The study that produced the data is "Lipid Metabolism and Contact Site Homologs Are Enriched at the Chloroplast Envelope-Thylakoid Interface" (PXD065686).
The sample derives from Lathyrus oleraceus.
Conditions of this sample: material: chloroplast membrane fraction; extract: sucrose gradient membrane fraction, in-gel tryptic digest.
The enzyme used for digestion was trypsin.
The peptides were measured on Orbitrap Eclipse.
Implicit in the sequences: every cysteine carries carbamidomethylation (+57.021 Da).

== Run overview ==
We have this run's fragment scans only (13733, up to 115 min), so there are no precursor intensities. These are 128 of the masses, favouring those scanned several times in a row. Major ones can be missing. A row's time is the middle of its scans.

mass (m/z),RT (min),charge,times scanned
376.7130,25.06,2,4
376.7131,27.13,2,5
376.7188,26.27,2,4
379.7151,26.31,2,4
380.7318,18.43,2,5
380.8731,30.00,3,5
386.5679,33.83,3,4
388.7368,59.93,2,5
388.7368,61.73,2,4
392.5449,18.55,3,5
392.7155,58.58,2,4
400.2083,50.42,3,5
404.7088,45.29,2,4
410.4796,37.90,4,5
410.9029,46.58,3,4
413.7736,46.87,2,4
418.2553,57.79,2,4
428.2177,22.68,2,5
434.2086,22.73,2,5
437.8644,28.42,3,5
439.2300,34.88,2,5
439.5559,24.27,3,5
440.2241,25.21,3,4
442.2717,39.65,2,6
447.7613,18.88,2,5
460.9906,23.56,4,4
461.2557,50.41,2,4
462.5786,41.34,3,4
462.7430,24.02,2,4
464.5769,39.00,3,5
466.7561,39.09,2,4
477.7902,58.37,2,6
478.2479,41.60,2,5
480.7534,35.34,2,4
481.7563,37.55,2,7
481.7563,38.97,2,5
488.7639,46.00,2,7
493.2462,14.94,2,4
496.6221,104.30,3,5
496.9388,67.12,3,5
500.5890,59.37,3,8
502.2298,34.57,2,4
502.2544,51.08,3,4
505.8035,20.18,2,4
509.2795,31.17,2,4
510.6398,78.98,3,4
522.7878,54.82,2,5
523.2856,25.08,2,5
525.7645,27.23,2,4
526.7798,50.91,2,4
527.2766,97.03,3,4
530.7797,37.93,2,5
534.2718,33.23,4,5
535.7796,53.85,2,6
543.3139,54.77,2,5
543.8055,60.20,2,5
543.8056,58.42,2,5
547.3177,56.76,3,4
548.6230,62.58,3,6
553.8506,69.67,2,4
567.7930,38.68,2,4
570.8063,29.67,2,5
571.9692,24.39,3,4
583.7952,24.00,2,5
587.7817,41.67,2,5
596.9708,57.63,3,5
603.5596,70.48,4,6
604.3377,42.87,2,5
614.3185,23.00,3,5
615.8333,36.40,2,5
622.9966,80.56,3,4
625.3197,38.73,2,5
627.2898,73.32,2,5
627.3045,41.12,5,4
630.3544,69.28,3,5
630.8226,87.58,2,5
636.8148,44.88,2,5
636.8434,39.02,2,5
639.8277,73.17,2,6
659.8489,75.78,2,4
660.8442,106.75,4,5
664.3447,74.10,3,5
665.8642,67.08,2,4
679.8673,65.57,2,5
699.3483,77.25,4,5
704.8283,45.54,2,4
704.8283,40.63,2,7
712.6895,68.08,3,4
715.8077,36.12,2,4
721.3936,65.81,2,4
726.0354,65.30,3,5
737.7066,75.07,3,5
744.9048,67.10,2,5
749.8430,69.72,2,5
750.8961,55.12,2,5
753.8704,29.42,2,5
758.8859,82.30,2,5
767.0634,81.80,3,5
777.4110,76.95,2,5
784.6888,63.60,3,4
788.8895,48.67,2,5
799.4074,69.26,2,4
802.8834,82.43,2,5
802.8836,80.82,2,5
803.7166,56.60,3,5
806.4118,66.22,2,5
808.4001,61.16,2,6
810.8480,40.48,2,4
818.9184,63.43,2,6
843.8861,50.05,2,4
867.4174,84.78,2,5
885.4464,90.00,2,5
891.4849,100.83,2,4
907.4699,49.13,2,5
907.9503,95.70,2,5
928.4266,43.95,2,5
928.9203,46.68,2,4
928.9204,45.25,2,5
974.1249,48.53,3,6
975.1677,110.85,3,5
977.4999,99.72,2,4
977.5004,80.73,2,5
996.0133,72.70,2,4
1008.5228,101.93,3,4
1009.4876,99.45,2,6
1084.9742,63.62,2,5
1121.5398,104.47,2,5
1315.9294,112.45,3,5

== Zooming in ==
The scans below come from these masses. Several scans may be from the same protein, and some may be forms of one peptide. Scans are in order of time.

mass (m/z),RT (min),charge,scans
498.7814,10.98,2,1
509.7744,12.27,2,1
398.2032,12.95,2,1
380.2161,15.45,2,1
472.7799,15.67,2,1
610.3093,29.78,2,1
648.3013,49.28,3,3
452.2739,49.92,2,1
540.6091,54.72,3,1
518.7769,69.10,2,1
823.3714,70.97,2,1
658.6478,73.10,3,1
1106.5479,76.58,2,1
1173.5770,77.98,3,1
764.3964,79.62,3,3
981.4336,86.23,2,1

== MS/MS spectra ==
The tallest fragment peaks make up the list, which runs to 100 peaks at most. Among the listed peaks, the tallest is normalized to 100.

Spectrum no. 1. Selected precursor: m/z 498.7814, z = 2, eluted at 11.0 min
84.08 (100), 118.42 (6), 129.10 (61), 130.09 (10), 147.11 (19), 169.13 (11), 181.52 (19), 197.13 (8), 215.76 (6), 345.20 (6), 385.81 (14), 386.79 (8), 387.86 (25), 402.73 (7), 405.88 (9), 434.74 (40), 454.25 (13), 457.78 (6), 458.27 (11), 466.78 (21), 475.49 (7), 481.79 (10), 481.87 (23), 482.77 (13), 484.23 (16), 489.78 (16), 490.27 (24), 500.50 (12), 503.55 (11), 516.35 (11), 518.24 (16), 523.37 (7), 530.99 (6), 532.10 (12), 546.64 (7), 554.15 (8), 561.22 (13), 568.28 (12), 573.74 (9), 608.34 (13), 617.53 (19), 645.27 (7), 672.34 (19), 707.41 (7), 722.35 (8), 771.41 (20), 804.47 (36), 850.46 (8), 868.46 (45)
Ranked matches:
1) KPVYSM(+15.99)KK [0.99]
Annotation: 84.08 is imm. K-NH3, 129.10 is y1-H2O, 130.09 is y1-NH3, 147.11 is y1, 402.73 is y7-CH4SO^2+, 434.74 is y7^2+, 466.78 is parent-CH4SO^2+, 489.78 is parent-H2O^2+, 490.27 is parent-NH3^2+, 608.34 is y5-CH4SO, 672.34 is y5, 707.41 is y6-CH4SO, 722.35 is b6, 771.41 is y6, 804.47 is y7-CH4SO, 868.46 is y7

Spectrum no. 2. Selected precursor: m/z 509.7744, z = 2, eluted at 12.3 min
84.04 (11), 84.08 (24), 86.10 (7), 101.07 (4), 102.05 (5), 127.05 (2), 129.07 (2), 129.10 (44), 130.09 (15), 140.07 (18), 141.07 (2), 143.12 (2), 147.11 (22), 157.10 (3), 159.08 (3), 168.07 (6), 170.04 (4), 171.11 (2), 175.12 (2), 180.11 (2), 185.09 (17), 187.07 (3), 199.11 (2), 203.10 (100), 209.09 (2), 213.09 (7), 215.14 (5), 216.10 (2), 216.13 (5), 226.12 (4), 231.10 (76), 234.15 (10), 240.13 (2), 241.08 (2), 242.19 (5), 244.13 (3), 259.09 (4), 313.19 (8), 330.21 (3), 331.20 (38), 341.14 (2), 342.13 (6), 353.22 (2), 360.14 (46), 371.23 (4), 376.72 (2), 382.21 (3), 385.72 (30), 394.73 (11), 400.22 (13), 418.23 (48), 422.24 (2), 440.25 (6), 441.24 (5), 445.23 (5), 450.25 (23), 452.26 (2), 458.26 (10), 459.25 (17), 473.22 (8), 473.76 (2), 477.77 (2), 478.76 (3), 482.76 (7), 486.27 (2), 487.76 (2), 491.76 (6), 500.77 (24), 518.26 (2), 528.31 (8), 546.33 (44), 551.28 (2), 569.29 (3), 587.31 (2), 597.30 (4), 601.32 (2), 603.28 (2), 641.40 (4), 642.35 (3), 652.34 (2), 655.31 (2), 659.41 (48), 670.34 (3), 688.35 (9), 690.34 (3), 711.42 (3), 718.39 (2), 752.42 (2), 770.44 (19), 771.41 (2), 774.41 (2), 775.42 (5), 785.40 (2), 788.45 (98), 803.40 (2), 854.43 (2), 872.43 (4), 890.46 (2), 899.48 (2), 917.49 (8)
Ranked matches:
1) TEEIKSPSK [0.99]
Annotation: 84.04 is imm. E-H2O, 84.08 is imm. K-NH3, 86.10 is imm. L/I, 102.05 is imm. E, 129.10 is y1-H2O, 130.09 is y1-NH3, 147.11 is y1, 157.10 is internal-SP-CO, 185.09 is internal-SP, 203.10 is a2, 213.09 is b2-H2O, 216.13 is y2-H2O, 231.10 is b2, 234.15 is y2, 241.08 is internal-EE-H2O, 242.19 is internal-IK, 259.09 is internal-EE, 313.19 is y3-H2O, 330.21 is y6^2+, 331.20 is y3, 342.13 is b3-H2O, 353.22 is internal-EIK-H2O, 360.14 is b3, 371.23 is internal-EIK, 385.72 is y7-H2O^2+, 394.73 is y7^2+, 400.22 is y4-H2O, 418.23 is y4, 445.23 is a4, 450.25 is y8-H2O^2+, 458.26 is internal-EIKS, 459.25 is y8^2+, 473.22 is b4, 500.77 is parent-H2O^2+, 528.31 is y5-H2O, 546.33 is y5, 601.32 is b5, 641.40 is y6-H2O, 659.41 is y6, 670.34 is b6-H2O, 688.35 is b6, 770.44 is y7-H2O, 785.40 is b7, 788.45 is y7, 854.43 is b8-H2O, 872.43 is b8, 899.48 is y8-H2O, 917.49 is y8

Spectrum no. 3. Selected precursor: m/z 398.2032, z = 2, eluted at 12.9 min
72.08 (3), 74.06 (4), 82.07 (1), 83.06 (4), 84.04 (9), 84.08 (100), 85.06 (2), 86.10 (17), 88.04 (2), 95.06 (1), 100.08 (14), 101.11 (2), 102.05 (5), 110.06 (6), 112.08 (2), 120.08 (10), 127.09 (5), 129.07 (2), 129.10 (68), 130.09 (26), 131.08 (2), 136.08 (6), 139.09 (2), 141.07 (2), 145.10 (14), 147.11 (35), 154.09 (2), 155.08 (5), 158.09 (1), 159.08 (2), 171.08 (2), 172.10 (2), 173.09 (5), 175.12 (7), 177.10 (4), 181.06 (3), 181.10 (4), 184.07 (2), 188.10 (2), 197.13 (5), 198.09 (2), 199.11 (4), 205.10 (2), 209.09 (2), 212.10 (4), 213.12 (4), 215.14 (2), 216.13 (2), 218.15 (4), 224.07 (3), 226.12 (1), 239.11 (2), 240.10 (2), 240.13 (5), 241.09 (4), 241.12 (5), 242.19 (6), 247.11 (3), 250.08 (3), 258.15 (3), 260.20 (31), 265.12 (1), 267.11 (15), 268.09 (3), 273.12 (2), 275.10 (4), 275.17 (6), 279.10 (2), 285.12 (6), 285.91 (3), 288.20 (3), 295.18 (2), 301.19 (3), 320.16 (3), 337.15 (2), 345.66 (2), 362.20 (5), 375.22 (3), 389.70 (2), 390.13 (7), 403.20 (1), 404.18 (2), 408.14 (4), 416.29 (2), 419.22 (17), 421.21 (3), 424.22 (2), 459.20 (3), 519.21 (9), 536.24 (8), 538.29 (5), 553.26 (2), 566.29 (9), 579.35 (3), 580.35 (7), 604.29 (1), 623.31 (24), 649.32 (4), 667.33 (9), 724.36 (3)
Ranked matches:
1) ATGFGSGAK [0.99]
Annotation: 74.06 is imm. T, 84.08 is imm. K-NH3, 101.11 is imm. K, 120.08 is imm. F, 129.10 is y1-H2O, 130.09 is y1-NH3, 145.10 is a2, 147.11 is y1, 155.08 is b2-H2O, 173.09 is b2, 212.10 is b3-H2O, 218.15 is y2, 258.15 is y3-NH3, 273.12 is internal-GSGA, 275.17 is y3, 362.20 is y4, 419.22 is y5, 566.29 is y6, 623.31 is y7, 724.36 is y8

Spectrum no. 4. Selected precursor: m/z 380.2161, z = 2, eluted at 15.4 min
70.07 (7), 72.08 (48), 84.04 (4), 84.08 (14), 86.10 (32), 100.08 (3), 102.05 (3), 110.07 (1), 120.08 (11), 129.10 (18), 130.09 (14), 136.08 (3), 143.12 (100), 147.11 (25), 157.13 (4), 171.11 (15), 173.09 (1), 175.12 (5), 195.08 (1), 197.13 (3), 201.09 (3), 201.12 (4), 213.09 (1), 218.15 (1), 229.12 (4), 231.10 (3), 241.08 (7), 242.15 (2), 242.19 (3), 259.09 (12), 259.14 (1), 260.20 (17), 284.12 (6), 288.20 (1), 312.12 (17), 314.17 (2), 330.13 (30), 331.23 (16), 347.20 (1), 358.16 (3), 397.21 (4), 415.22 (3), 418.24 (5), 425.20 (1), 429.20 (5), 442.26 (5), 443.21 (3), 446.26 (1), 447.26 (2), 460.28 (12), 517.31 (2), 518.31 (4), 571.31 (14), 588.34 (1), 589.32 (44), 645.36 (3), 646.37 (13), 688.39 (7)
Ranked matches:
1) AVEEAIK [0.99]
Annotation: 72.08 is imm. V, 84.04 is imm. E-H2O, 84.08 is imm. K-NH3, 86.10 is imm. L/I, 102.05 is imm. E, 129.10 is y1-H2O, 130.09 is y1-NH3, 143.12 is a2, 147.11 is y1, 171.11 is b2, 173.09 is internal-EA-CO, 201.09 is internal-EA, 201.12 is internal-VE-CO, 229.12 is internal-VE, 231.10 is internal-EE-CO, 241.08 is internal-EE-H2O, 242.19 is y2-H2O, 259.09 is internal-EE, 260.20 is y2, 312.12 is internal-EEA-H2O, 314.17 is internal-EAI, 330.13 is internal-EEA, 331.23 is y3, 358.16 is internal-VEE, 429.20 is b4, 442.26 is y4-H2O, 443.21 is internal-EEAI, 460.28 is y4, 571.31 is y5-H2O, 589.32 is y5, 688.39 is y6

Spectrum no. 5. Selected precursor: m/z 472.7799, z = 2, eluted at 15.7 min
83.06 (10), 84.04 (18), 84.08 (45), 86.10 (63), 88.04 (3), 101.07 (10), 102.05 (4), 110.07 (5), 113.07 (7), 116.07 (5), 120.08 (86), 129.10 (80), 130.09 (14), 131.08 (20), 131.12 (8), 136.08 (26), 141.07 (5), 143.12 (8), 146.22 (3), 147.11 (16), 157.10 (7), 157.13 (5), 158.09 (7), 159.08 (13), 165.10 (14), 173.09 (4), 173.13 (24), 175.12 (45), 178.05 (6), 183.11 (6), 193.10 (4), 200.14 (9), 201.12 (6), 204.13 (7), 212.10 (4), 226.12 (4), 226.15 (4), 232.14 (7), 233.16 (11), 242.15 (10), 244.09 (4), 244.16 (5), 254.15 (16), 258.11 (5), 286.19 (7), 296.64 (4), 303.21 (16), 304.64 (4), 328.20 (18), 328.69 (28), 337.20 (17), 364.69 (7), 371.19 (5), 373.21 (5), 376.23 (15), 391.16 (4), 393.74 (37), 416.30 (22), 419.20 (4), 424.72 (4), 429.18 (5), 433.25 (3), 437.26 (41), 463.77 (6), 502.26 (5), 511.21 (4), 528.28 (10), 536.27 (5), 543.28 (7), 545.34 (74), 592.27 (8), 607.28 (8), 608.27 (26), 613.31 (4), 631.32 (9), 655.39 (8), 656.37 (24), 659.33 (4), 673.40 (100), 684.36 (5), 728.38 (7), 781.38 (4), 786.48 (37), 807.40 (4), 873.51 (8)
Ranked matches:
1) ASLQEIKR [0.99]
Annotation: 84.04 is imm. E-H2O, 84.08 is imm. K-NH3, 86.10 is imm. L/I, 101.07 is imm. Q, 102.05 is imm. E, 131.08 is a2, 141.07 is b2-H2O, 158.09 is y1-NH3, 159.08 is b2, 173.13 is internal-SL-CO, 175.12 is y1, 183.11 is internal-SL-H2O, 201.12 is internal-SL, 242.15 is internal-LQ, 244.16 is a3, 254.15 is b3-H2O, 258.11 is internal-QE, 286.19 is y2-NH3, 303.21 is y2, 328.20 is y5-H2O^2+, 328.69 is y5-NH3^2+, 337.20 is y5^2+, 371.19 is internal-LQE, 393.74 is y6^2+, 416.30 is y3, 437.26 is y7^2+, 463.77 is parent-H2O^2+, 545.34 is y4, 655.39 is y5-H2O, 656.37 is y5-NH3, 673.40 is y5, 786.48 is y6, 873.51 is y7

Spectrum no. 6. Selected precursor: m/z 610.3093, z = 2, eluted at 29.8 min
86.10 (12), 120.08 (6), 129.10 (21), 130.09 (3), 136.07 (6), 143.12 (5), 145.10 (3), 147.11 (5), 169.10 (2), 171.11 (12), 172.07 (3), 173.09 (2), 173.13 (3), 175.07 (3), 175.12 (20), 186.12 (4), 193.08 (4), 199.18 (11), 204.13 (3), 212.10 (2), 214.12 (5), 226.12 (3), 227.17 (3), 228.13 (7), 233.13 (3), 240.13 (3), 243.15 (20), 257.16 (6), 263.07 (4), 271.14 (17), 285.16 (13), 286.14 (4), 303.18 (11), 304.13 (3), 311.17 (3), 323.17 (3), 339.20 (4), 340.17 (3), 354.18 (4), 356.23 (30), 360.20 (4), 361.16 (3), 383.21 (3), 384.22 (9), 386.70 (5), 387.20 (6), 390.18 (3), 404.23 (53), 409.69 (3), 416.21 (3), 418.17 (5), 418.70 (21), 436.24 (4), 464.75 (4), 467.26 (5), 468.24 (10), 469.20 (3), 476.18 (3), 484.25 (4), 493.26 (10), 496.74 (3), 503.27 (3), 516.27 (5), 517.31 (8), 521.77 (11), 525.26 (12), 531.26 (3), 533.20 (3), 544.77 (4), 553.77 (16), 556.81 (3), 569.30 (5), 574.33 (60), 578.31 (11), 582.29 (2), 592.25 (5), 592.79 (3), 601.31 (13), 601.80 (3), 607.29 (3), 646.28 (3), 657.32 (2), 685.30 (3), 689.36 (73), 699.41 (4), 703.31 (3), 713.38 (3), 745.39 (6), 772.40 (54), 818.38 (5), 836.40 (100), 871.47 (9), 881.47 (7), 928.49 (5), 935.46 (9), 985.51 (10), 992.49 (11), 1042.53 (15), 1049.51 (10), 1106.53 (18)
Ranked matches:
1) LGGGVM(+15.99)DGITQR [0.99]
Annotation: 86.10 is imm. L/I, 143.12 is a2, 171.11 is b2, 172.07 is internal-GGG, 175.12 is y1, 214.12 is internal-GGV, 228.13 is b3, 257.16 is a4, 263.07 is internal-M(+15.99)D, 271.14 is internal-GGGV, 285.16 is b4, 303.18 is y2, 304.13 is internal-GVM(+15.99), 356.23 is a5, 361.16 is internal-GGVM(+15.99), 384.22 is b5, 386.70 is y7-CH4SO^2+, 387.20 is y3-NH3, 404.23 is y3, 409.69 is y7-H2O^2+, 418.70 is y7^2+, 436.24 is y8-CH4SO^2+, 464.75 is y9-CH4SO^2+, 467.26 is b6-CH4SO, 468.24 is y8^2+, 493.26 is y10-CH4SO^2+, 496.74 is y9^2+, 517.31 is y4, 521.77 is y11-CH4SO^2+, 525.26 is y10^2+, 531.26 is b6, 544.77 is y11-H2O^2+, 553.77 is y11^2+, 574.33 is y5, 578.31 is parent-CH4SO^2+, 582.29 is b7-CH4SO, 601.31 is parent-H2O^2+, 601.80 is parent-NH3^2+, 646.28 is b7, 685.30 is b8-H2O, 689.36 is y6, 703.31 is b8, 772.40 is y7-CH4SO, 818.38 is y7-H2O, 836.40 is y7, 871.47 is y8-CH4SO, 928.49 is y9-CH4SO, 935.46 is y8, 985.51 is y10-CH4SO, 992.49 is y9, 1042.53 is y11-CH4SO, 1049.51 is y10, 1106.53 is y11

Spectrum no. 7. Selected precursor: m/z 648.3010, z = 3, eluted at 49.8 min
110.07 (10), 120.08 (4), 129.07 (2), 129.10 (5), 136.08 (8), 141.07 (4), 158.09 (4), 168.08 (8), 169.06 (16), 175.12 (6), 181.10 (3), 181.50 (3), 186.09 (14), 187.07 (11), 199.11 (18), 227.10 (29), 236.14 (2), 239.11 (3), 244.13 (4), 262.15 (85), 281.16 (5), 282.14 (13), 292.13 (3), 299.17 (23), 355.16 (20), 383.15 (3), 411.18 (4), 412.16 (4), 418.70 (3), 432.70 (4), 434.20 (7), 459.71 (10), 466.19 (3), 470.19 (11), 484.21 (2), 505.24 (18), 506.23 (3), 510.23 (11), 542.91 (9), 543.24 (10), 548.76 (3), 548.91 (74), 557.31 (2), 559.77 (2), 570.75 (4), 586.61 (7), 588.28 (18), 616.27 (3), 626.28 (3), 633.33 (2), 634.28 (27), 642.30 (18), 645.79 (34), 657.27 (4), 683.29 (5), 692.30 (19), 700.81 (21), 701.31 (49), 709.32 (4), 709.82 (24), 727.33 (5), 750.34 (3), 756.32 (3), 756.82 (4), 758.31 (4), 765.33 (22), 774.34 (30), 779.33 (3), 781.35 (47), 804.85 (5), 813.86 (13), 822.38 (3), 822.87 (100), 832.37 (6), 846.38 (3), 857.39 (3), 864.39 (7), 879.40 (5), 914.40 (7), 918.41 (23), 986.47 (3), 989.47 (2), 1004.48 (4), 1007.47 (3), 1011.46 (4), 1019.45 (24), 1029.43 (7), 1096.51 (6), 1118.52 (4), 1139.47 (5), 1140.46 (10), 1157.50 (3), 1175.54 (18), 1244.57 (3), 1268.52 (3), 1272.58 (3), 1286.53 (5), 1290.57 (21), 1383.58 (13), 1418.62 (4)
Ranked matches:
1) QGLPEQN(+0.98)GVTHFEAGDSR [0.99]
Annotation: 110.07 is imm. H, 120.08 is imm. F, 129.07 is internal-AG, 158.09 is a2, 168.08 is b2-H2O, 169.06 is b2-NH3, 175.12 is y1, 186.09 is b2, 199.11 is internal-PE-CO, 227.10 is internal-PE, 239.11 is internal-TH, 262.15 is y2, 281.16 is b3-H2O, 282.14 is b3-NH3, 299.17 is b3, 355.16 is internal-PEQ, 434.20 is y4, 459.71 is y8^2+, 470.19 is internal-PEQN(+0.98), 505.24 is y5, 510.23 is y9^2+, 548.91 is y15^3+, 559.77 is y10^2+, 586.61 is y16^3+, 588.28 is y11^2+, 616.27 is y6-H2O, 626.28 is internal-PEQN(+0.98)GV, 634.28 is y6, 642.30 is parent-H2O^3+, 645.79 is y12^2+, 700.81 is y13-H2O^2+, 701.31 is y13-NH3^2+, 709.82 is y13^2+, 750.34 is b7-H2O, 765.33 is y14-H2O^2+, 774.34 is y14^2+, 781.35 is y7, 813.86 is y15-H2O^2+, 822.87 is y15^2+, 832.37 is b16-H2O^2+, 879.40 is y16^2+, 918.41 is y8, 1019.45 is y9, 1118.52 is y10, 1175.54 is y11, 1290.57 is y12, 1418.62 is y13

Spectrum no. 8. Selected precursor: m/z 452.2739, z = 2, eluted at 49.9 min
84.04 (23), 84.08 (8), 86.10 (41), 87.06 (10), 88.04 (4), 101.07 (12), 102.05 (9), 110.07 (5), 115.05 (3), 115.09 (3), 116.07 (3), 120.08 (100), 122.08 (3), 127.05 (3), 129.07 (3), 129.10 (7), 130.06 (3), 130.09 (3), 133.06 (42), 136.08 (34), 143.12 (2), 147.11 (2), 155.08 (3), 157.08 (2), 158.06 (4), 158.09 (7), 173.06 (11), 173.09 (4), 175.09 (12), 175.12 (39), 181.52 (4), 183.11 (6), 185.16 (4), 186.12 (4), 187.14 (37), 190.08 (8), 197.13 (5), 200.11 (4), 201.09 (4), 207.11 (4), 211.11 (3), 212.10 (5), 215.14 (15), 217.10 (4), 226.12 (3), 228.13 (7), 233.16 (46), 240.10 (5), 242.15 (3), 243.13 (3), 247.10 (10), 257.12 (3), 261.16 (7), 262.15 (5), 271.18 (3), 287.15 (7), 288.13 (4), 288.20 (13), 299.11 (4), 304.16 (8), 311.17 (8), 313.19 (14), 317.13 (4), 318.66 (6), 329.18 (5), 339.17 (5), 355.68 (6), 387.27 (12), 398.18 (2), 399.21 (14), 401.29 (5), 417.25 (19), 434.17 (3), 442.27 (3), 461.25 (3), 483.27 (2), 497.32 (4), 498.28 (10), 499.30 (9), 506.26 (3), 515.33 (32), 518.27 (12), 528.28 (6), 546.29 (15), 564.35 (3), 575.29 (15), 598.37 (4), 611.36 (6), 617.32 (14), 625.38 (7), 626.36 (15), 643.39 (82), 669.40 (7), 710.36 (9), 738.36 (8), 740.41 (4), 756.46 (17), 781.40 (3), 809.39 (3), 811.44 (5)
Ranked matches:
1) FLQQVLR [0.99]
Annotation: 84.04 is imm. Q-NH3, 86.10 is imm. L/I, 101.07 is imm. Q, 120.08 is imm. F, 158.09 is y1-NH3, 175.12 is y1, 233.16 is a2, 261.16 is b2, 271.18 is y2-NH3, 288.20 is y2, 387.27 is y3, 497.32 is y4-H2O, 515.33 is y4, 626.36 is y5-NH3, 643.39 is y5

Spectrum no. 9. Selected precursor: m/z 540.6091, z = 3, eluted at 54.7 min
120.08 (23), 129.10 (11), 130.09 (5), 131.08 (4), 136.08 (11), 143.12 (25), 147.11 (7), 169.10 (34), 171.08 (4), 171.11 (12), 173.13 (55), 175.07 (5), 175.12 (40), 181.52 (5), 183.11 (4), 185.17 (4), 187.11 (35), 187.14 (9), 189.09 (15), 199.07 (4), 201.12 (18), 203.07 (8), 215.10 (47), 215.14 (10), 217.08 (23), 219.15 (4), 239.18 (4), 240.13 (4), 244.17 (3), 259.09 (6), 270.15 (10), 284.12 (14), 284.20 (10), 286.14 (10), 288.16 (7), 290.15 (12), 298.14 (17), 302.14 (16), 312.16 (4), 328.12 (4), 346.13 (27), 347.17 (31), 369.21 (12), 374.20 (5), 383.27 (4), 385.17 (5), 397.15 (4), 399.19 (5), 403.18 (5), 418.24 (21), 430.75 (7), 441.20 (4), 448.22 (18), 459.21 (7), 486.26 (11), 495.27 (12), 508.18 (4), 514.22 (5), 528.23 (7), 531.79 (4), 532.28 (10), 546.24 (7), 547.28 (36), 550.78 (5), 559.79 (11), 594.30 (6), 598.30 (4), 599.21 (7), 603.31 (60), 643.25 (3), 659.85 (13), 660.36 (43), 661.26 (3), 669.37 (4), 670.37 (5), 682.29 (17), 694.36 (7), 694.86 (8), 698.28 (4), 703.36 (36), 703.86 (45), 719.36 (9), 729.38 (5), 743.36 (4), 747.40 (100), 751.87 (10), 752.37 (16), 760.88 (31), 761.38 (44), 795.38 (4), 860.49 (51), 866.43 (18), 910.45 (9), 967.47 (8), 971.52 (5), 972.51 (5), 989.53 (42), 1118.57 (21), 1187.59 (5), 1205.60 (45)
Ranked matches:
1) VDSLSEELSIEKDR [0.99]
Annotation: 173.13 is internal-SL-CO, 175.07 is internal-DS-CO, 175.12 is y1, 183.11 is internal-SL-H2O, 187.11 is a2, 189.09 is internal-SE-CO, 199.07 is internal-SE-H2O, 201.12 is internal-SL, 203.07 is internal-DS, 215.10 is b2, 217.08 is internal-SE, 259.09 is internal-EE, 270.15 is internal-SLS-H2O, 284.12 is b3-H2O, 288.16 is internal-SLS, 290.15 is y2, 302.14 is b3, 328.12 is internal-SEE-H2O, 346.13 is internal-SEE, 374.20 is y6^2+, 403.18 is internal-DSLS, 418.24 is y3, 430.75 is y7^2+, 459.21 is internal-LSEE, 486.26 is y8-H2O^2+, 495.27 is y8^2+, 547.28 is y4, 550.78 is y9-H2O^2+, 559.79 is y9^2+, 594.30 is y10-H2O^2+, 603.31 is y10^2+, 659.85 is y11^2+, 660.36 is y5, 694.36 is y12-H2O^2+, 694.86 is y12-H2O^2+ M+1, 703.36 is y12^2+, 703.86 is y12^2+ M+1, 747.40 is y6, 751.87 is y13-H2O^2+, 752.37 is y13-H2O^2+ M+1, 760.88 is y13^2+, 761.38 is y13^2+ M+1, 860.49 is y7, 971.52 is y8-H2O, 972.51 is y8-NH3, 989.53 is y8, 1118.57 is y9, 1187.59 is y10-H2O, 1205.60 is y10

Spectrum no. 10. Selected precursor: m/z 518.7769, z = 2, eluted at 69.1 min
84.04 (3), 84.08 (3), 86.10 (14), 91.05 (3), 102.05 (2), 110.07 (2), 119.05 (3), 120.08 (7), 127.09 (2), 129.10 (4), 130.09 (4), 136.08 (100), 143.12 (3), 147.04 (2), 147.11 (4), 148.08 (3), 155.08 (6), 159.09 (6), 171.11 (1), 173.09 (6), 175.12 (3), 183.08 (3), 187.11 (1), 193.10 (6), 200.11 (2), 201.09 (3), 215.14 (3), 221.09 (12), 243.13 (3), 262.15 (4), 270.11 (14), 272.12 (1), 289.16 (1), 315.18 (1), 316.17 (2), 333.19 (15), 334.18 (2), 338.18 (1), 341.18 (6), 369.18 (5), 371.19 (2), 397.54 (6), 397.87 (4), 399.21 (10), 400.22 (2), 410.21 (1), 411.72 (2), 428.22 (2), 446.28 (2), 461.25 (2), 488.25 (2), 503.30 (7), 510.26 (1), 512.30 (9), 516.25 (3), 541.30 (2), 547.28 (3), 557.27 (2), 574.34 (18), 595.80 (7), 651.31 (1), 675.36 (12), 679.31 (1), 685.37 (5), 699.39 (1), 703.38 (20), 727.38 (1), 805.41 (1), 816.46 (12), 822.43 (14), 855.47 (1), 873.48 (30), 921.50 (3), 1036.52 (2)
Ranked matches:
1) YGLEAGLWK [0.99]
Annotation: 84.04 is imm. E-H2O, 84.08 is imm. K-NH3, 86.10 is imm. L/I, 102.05 is imm. E, 129.10 is y1-H2O, 130.09 is y1-NH3, 136.08 is imm. Y, 143.12 is internal-GL-CO, 147.11 is y1, 159.09 is imm. W, 171.11 is internal-GL, 173.09 is internal-EA-CO, 183.08 is internal-EA-H2O, 193.10 is a2, 201.09 is internal-EA, 215.14 is internal-LE-CO, 221.09 is b2, 243.13 is internal-LE, 315.18 is y2-H2O, 316.17 is b3-H2O, 333.19 is y2, 334.18 is b3, 371.19 is internal-GLEA, 400.22 is y7-NH3^2+, 446.28 is y3, 503.30 is y4, 510.26 is parent-NH3^2+, 516.25 is b5-H2O, 574.34 is y5, 685.37 is y6-H2O, 703.38 is y6, 816.46 is y7, 855.47 is y8-H2O, 873.48 is y8

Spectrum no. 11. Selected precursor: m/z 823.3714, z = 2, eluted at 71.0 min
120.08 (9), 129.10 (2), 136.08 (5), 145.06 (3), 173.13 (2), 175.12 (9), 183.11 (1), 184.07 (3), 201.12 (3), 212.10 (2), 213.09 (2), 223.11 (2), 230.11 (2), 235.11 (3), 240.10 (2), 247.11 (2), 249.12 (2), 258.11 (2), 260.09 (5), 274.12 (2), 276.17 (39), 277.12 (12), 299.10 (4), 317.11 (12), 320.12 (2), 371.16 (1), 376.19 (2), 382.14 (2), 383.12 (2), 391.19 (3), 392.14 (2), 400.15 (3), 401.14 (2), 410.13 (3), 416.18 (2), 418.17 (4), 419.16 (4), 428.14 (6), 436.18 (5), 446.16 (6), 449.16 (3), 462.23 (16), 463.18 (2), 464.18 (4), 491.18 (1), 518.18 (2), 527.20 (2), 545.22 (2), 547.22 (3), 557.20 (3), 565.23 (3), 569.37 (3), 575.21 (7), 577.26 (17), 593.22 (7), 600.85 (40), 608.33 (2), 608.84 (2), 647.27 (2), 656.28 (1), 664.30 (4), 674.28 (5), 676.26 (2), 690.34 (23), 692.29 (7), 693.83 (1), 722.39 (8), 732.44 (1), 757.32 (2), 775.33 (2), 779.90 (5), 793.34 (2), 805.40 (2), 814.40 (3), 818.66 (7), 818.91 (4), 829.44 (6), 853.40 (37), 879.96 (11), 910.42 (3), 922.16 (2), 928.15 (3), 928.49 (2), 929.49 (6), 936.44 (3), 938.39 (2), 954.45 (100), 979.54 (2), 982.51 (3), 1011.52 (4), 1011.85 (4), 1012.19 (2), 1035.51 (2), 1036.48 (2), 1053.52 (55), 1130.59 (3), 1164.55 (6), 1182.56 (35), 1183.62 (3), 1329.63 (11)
Ranked matches:
1) GSGDFEVTYLDADTR [0.99]
Annotation: 120.08 is imm. F, 136.08 is imm. Y, 145.06 is b2, 173.13 is internal-VT-CO, 175.12 is y1, 183.11 is internal-VT-H2O, 184.07 is b3-H2O, 201.12 is internal-VT, 249.12 is internal-FE-CO, 260.09 is internal-SGD, 276.17 is y2, 277.12 is internal-FE, 299.10 is b4-H2O, 317.11 is b4, 320.12 is internal-GDF, 376.19 is internal-FEV, 391.19 is y3, 436.18 is a5, 446.16 is b5-H2O, 449.16 is internal-GDFE, 462.23 is y4, 464.18 is b5, 565.23 is a6, 575.21 is b6-H2O, 577.26 is y5, 593.22 is b6, 664.30 is a7, 674.28 is b7-H2O, 690.34 is y6, 692.29 is b7, 793.34 is b8, 853.40 is y7, 936.44 is y8-H2O, 938.39 is b9-H2O, 954.45 is y8, 1035.51 is y9-H2O, 1053.52 is y9, 1164.55 is y10-H2O, 1182.56 is y10, 1329.63 is y11

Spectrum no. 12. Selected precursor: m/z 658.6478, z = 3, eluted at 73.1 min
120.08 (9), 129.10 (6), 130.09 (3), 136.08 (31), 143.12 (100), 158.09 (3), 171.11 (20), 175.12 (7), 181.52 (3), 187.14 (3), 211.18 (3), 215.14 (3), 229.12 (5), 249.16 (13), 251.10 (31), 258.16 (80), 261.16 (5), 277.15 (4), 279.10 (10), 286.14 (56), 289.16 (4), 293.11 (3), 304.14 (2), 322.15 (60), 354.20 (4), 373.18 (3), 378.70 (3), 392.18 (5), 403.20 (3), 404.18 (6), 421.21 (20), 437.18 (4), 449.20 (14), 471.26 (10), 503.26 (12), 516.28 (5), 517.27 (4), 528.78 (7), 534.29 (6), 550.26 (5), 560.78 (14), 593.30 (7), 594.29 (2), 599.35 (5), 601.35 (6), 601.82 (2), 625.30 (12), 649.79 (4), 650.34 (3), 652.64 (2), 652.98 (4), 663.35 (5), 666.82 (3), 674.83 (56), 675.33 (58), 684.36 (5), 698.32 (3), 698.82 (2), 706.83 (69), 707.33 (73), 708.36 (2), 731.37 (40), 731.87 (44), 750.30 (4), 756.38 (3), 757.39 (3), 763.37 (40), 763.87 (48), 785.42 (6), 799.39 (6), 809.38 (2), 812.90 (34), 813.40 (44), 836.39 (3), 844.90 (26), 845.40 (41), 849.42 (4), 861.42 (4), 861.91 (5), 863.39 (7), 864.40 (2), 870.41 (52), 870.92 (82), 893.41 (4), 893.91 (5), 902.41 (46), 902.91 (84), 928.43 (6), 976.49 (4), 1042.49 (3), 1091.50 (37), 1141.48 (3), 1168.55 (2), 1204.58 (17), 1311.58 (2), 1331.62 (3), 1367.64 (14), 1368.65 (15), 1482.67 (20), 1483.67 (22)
Ranked matches:
1) GLDYIYEDRGEILDM(+15.99)R [0.99]
Annotation: 136.08 is imm. Y, 143.12 is a2, 158.09 is y1-NH3, 171.11 is b2, 175.12 is y1, 258.16 is y2-CH4SO, 286.14 is b3, 304.14 is y2-H2O, 322.15 is y2, 373.18 is y3-CH4SO, 392.18 is internal-LDY, 421.21 is a4, 437.18 is y3, 449.20 is b4, 471.26 is y8-CH4SO^2+, 503.26 is y8^2+, 528.78 is y9-CH4SO^2+, 550.26 is y4, 560.78 is y9^2+, 593.30 is y10-CH4SO^2+, 599.35 is y5-CH4SO, 625.30 is y10^2+, 652.64 is parent-H2O^3+, 652.98 is parent-NH3^3+, 663.35 is y5, 674.83 is y11-CH4SO^2+, 675.33 is y11-CH4SO^2+ M+1, 706.83 is y11^2+, 707.33 is y11^2+ M+1, 731.37 is y12-CH4SO^2+, 731.87 is y12-CH4SO^2+ M+1, 763.37 is y12^2+, 763.87 is y12^2+ M+1, 785.42 is y7-CH4SO, 812.90 is y13-CH4SO^2+, 813.40 is y13-CH4SO^2+ M+1, 836.39 is b7-H2O, 844.90 is y13^2+, 845.40 is y13^2+ M+1, 849.42 is y7, 870.41 is y14-CH4SO^2+, 870.92 is y14-CH4SO^2+ M+1, 893.41 is y14-H2O^2+, 893.91 is y14-NH3^2+, 902.41 is y14^2+, 902.91 is y14^2+ M+1, 1311.58 is b11

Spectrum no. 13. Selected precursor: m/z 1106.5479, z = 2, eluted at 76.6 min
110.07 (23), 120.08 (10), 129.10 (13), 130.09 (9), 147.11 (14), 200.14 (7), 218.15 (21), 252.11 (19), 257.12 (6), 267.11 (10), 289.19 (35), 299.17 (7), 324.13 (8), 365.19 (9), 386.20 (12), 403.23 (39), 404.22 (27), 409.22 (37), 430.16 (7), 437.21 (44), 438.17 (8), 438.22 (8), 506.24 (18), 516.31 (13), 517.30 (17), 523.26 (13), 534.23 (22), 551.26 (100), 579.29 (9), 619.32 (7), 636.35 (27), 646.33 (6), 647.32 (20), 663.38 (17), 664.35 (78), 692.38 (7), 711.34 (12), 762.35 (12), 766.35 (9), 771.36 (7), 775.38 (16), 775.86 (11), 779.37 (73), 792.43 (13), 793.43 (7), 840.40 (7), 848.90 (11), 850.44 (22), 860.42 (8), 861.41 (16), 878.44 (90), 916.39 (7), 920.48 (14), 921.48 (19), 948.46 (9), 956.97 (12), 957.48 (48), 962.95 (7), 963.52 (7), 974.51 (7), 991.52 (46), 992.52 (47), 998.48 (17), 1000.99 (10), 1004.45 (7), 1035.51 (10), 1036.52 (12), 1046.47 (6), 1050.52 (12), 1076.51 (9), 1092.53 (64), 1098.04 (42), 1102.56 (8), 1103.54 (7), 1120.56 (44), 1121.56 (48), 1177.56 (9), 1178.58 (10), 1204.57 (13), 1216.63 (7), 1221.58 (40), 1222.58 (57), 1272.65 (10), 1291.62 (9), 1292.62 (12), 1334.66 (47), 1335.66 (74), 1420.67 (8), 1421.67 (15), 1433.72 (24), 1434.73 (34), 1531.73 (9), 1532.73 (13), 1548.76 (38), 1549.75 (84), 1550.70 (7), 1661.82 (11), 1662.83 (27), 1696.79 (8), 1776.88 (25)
Ranked matches: no peptide assigned

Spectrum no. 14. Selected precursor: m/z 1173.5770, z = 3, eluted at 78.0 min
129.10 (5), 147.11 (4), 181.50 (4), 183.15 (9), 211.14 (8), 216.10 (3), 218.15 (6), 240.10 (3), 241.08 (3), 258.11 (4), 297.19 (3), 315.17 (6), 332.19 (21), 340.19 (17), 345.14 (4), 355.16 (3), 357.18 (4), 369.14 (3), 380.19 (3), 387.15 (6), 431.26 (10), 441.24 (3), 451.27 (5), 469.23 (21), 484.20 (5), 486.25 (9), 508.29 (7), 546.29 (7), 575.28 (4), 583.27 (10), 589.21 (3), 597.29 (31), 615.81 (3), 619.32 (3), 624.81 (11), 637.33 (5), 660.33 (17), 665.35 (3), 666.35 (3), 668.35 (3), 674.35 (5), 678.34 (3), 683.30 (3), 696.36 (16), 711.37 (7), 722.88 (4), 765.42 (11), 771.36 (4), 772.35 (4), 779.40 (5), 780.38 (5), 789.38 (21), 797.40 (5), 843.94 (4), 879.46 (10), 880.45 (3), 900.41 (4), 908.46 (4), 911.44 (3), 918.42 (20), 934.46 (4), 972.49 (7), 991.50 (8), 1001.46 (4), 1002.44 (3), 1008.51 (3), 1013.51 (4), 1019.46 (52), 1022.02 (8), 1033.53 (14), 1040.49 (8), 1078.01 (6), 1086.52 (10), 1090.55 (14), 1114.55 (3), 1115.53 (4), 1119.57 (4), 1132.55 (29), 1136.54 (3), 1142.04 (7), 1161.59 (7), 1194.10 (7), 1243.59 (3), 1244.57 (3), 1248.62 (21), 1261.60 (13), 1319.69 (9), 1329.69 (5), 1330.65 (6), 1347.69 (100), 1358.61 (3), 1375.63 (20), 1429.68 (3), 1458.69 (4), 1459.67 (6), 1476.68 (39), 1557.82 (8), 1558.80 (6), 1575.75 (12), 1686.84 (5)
Ranked matches:
1) VSAGPGPAKPEQEVPLEEQVTNEITEENDVNAK [0.99]
Annotation: 129.10 is y1-H2O, 147.11 is y1, 183.15 is internal-PL-CO, 211.14 is internal-PL, 216.10 is internal-TN, 218.15 is y2, 240.10 is internal-EQ-H2O, 258.11 is internal-EQ, 297.19 is internal-PAK, 315.17 is b4, 332.19 is y3, 340.19 is internal-PLE, 345.14 is internal-TNE, 355.16 is internal-PEQ, 357.18 is internal-QEV, 369.14 is internal-EQE-H2O, 387.15 is internal-EQE, 431.26 is y4, 451.27 is internal-PGPAK, 469.23 is internal-PLEE, 484.20 is internal-PEQE, 546.29 is y5, 583.27 is internal-PEQEV, 597.29 is internal-PLEEQ, 615.81 is b13-H2O^2+, 619.32 is b8-H2O, 624.81 is b13^2+, 637.33 is b8, 660.33 is y6, 665.35 is b14-H2O^2+, 674.35 is b14^2+, 696.36 is internal-PLEEQV, 722.88 is b15^2+, 765.42 is b9, 771.36 is y7-H2O, 772.35 is y7-NH3, 789.38 is y7, 843.94 is b17^2+, 900.41 is y8-H2O, 908.46 is b18^2+, 918.42 is y8, 972.49 is b19^2+, 1001.46 is y9-H2O, 1002.44 is y9-NH3, 1013.51 is b20-NH3^2+, 1019.46 is y9, 1022.02 is b20^2+, 1078.01 is y19-NH3^2+, 1086.52 is y19^2+, 1114.55 is y10-H2O, 1115.53 is y10-NH3, 1119.57 is b12, 1132.55 is y10, 1194.10 is b23^2+, 1243.59 is y11-H2O, 1244.57 is y11-NH3, 1248.62 is b13, 1261.60 is y11, 1319.69 is a14, 1329.69 is b14-H2O, 1330.65 is b14-NH3, 1347.69 is b14, 1358.61 is y12-NH3, 1375.63 is y12, 1458.69 is y13-H2O, 1459.67 is y13-NH3, 1476.68 is y13, 1557.82 is b16, 1575.75 is y14

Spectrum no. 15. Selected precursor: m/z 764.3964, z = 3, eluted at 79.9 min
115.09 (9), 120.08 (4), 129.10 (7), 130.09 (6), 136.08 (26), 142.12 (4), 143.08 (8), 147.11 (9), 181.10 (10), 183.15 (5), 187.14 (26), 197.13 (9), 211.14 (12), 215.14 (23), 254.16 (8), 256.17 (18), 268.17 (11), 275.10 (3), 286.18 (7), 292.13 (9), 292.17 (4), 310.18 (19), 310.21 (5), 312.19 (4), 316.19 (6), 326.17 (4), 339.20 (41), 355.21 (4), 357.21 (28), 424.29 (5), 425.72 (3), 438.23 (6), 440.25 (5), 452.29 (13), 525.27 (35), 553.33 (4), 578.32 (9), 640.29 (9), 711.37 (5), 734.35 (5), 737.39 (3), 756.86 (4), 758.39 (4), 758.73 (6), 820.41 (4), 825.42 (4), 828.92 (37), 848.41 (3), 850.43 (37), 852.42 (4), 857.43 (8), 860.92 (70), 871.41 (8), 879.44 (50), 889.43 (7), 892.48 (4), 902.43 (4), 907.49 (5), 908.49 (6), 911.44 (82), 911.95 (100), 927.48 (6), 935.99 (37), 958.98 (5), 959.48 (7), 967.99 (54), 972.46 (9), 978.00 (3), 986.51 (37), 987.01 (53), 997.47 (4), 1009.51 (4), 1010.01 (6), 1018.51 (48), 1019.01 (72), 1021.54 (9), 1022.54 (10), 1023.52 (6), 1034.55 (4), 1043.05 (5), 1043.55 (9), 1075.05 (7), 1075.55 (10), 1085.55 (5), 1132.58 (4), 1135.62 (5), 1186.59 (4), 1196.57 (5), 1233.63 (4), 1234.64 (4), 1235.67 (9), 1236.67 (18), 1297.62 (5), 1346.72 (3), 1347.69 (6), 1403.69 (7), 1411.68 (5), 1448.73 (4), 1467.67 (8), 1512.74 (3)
Ranked matches:
1) AALTITPRPPEFM(+15.99)PLDSGAYK [0.99]
Annotation: 115.09 is a2, 120.08 is imm. F, 129.10 is y1-H2O, 130.09 is y1-NH3, 136.08 is imm. Y, 143.08 is b2, 147.11 is y1, 183.15 is internal-PL-CO, 187.14 is internal-LT-CO, 197.13 is internal-LT-H2O, 211.14 is internal-PL, 215.14 is internal-LT, 254.16 is internal-PR, 256.17 is b3, 268.17 is internal-ALT-H2O, 286.18 is internal-ALT, 292.13 is internal-GAY, 292.17 is y2-H2O, 310.18 is y2, 312.19 is internal-ITP, 316.19 is internal-TIT, 326.17 is internal-PLD, 339.20 is b4-H2O, 355.21 is internal-TPR, 357.21 is b4, 425.72 is y8^2+, 438.23 is y4, 452.29 is b5-H2O, 525.27 is y5, 553.33 is b6-H2O, 640.29 is y6, 734.35 is y13^2+, 758.39 is parent-H2O^3+, 758.73 is parent-H2O^3+ M+1, 828.92 is y15-CH4SO^2+, 850.43 is y8, 860.92 is y15^2+, 879.44 is y16-CH4SO^2+, 902.43 is y16-H2O^2+, 911.44 is y16^2+, 911.95 is y16^2+ M+1, 927.48 is b17^2+, 935.99 is y17-CH4SO^2+, 958.98 is y17-H2O^2+, 959.48 is y17-NH3^2+, 967.99 is y17^2+, 986.51 is y18-CH4SO^2+, 987.01 is y18-CH4SO^2+ M+1, 997.47 is y9, 1009.51 is y18-H2O^2+, 1010.01 is y18-H2O^2+ M+1, 1018.51 is y18^2+, 1019.01 is y18^2+ M+1, 1043.05 is y19-CH4SO^2+, 1043.55 is y19-CH4SO^2+ M+1, 1075.05 is y19^2+, 1075.55 is y19^2+ M+1, 1403.69 is y13-CH4SO, 1467.67 is y13

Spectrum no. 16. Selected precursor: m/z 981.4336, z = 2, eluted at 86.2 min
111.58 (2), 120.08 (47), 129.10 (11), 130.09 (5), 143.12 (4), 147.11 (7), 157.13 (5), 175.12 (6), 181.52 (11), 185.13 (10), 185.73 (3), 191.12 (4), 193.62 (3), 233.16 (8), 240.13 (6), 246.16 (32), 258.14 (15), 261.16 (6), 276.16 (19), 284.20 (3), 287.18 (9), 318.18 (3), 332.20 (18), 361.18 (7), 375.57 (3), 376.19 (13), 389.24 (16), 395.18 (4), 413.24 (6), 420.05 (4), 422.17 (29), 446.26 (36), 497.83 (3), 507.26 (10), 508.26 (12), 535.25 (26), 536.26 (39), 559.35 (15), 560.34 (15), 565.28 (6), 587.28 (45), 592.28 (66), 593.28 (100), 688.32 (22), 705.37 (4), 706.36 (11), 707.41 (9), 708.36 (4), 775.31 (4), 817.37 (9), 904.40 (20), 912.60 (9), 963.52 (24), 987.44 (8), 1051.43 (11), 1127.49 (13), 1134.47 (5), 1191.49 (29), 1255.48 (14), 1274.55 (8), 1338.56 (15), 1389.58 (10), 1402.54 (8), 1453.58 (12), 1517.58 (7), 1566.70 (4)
Ranked matches:
1) LAFLDFGM(+15.99)M(+15.99)SETPEDAR [0.99]
Annotation: 120.08 is imm. F, 157.13 is a2, 175.12 is y1, 185.13 is b2, 246.16 is y2, 332.20 is b3, 361.18 is y3, 376.19 is internal-FLD, 587.28 is y5, 688.32 is y6, 817.37 is y7, 904.40 is y8, 987.44 is y9-CH4SO, 1051.43 is y9, 1127.49 is b10-H2O, 1134.47 is y10-CH4SO, 1191.49 is y11-CH4SO, 1255.48 is y11, 1274.55 is b11, 1338.56 is y12-CH4SO, 1402.54 is y12, 1453.58 is y13-CH4SO, 1517.58 is y13

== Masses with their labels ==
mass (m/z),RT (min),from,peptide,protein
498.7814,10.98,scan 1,KPVYSM(+15.99)KK,"NAD(P)H-quinone oxidoreductase subunit O, chloroplastic (A0A9D4WNY5)"
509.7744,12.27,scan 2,TEEIKSPSK,DUF1279 domain-containing protein (A0A9D4VSM0)
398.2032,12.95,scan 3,ATGFGSGAK,Small ribosomal subunit protein uS5c (A0A9D4ZVY5)
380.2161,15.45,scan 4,AVEEAIK,protein-serine/threonine phosphatase (A0A9D5AF47)
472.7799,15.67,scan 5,ASLQEIKR,protein-serine/threonine phosphatase (A0A9D5AF47)
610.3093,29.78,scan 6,LGGGVM(+15.99)DGITQR,Protein ACTIVITY OF BC1 COMPLEX KINASE 3 (A0A9D4Y2G7)
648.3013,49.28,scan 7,QGLPEQN(+0.98)GVTHFEAGDSR,"Photosystem I reaction center subunit V, chloroplastic (A0A9D4WYF2)"
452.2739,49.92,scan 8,FLQQVLR,Protein ACTIVITY OF BC1 COMPLEX KINASE 3 (A0A9D4Y2G7)
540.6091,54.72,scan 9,VDSLSEELSIEKDR,GrpE protein homolog (A0A9D4XVC0)
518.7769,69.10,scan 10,YGLEAGLWK,DUF1279 domain-containing protein (A0A9D4VSM0)
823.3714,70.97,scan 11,GSGDFEVTYLDADTR,Plastid-lipid-associated protein 6 (A0A9D5A532)
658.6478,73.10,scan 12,GLDYIYEDRGEILDM(+15.99)R,"NAD(P)H-quinone oxidoreductase subunit O, chloroplastic (A0A9D4WNY5)"
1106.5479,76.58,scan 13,unassigned,-
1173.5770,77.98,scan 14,VSAGPGPAKPEQEVPLEEQVTNEITEENDVNAK,GrpE protein homolog (A0A9D4XVC0)
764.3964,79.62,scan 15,AALTITPRPPEFM(+15.99)PLDSGAYK,"Single-stranded DNA-binding protein WHY1, chloroplastic (A0A9D4XJA7)"
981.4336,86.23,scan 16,LAFLDFGM(+15.99)M(+15.99)SETPEDAR,Protein ACTIVITY OF BC1 COMPLEX KINASE 3 (A0A9D4Y2G7)

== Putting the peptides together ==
- Scans 1 and 12: 2 peptides of NAD(P)H-quinone oxidoreductase subunit O, chloroplastic (KIW84_052006, A0A9D4WNY5). These scans cover residues 83-90 and 118-133 of its 171 residues.
- Scans 2 and 10: 2 peptides of DUF1279 domain-containing protein (KIW84_074367, A0A9D4VSM0). These scans cover residues 47-55 and 66-74 of its 187 residues.
- Scans 4 and 5: 2 peptides of protein-serine/threonine phosphatase (KIW84_052355, A0A9D5AF47). These scans cover residues 138-144 and 215-222 of its 398 residues.
- Scans 6, 8 and 16: 3 peptides of Protein ACTIVITY OF BC1 COMPLEX KINASE 3 (KIW84_034991, A0A9D4Y2G7). These scans cover residues 386-402, 672-683 and 688-694 of its 701 residues.
- Scans 9 and 14: 2 peptides of GrpE protein homolog (KIW84_032845, A0A9D4XVC0). These scans cover residues 149-162 and 293-325 of its 329 residues.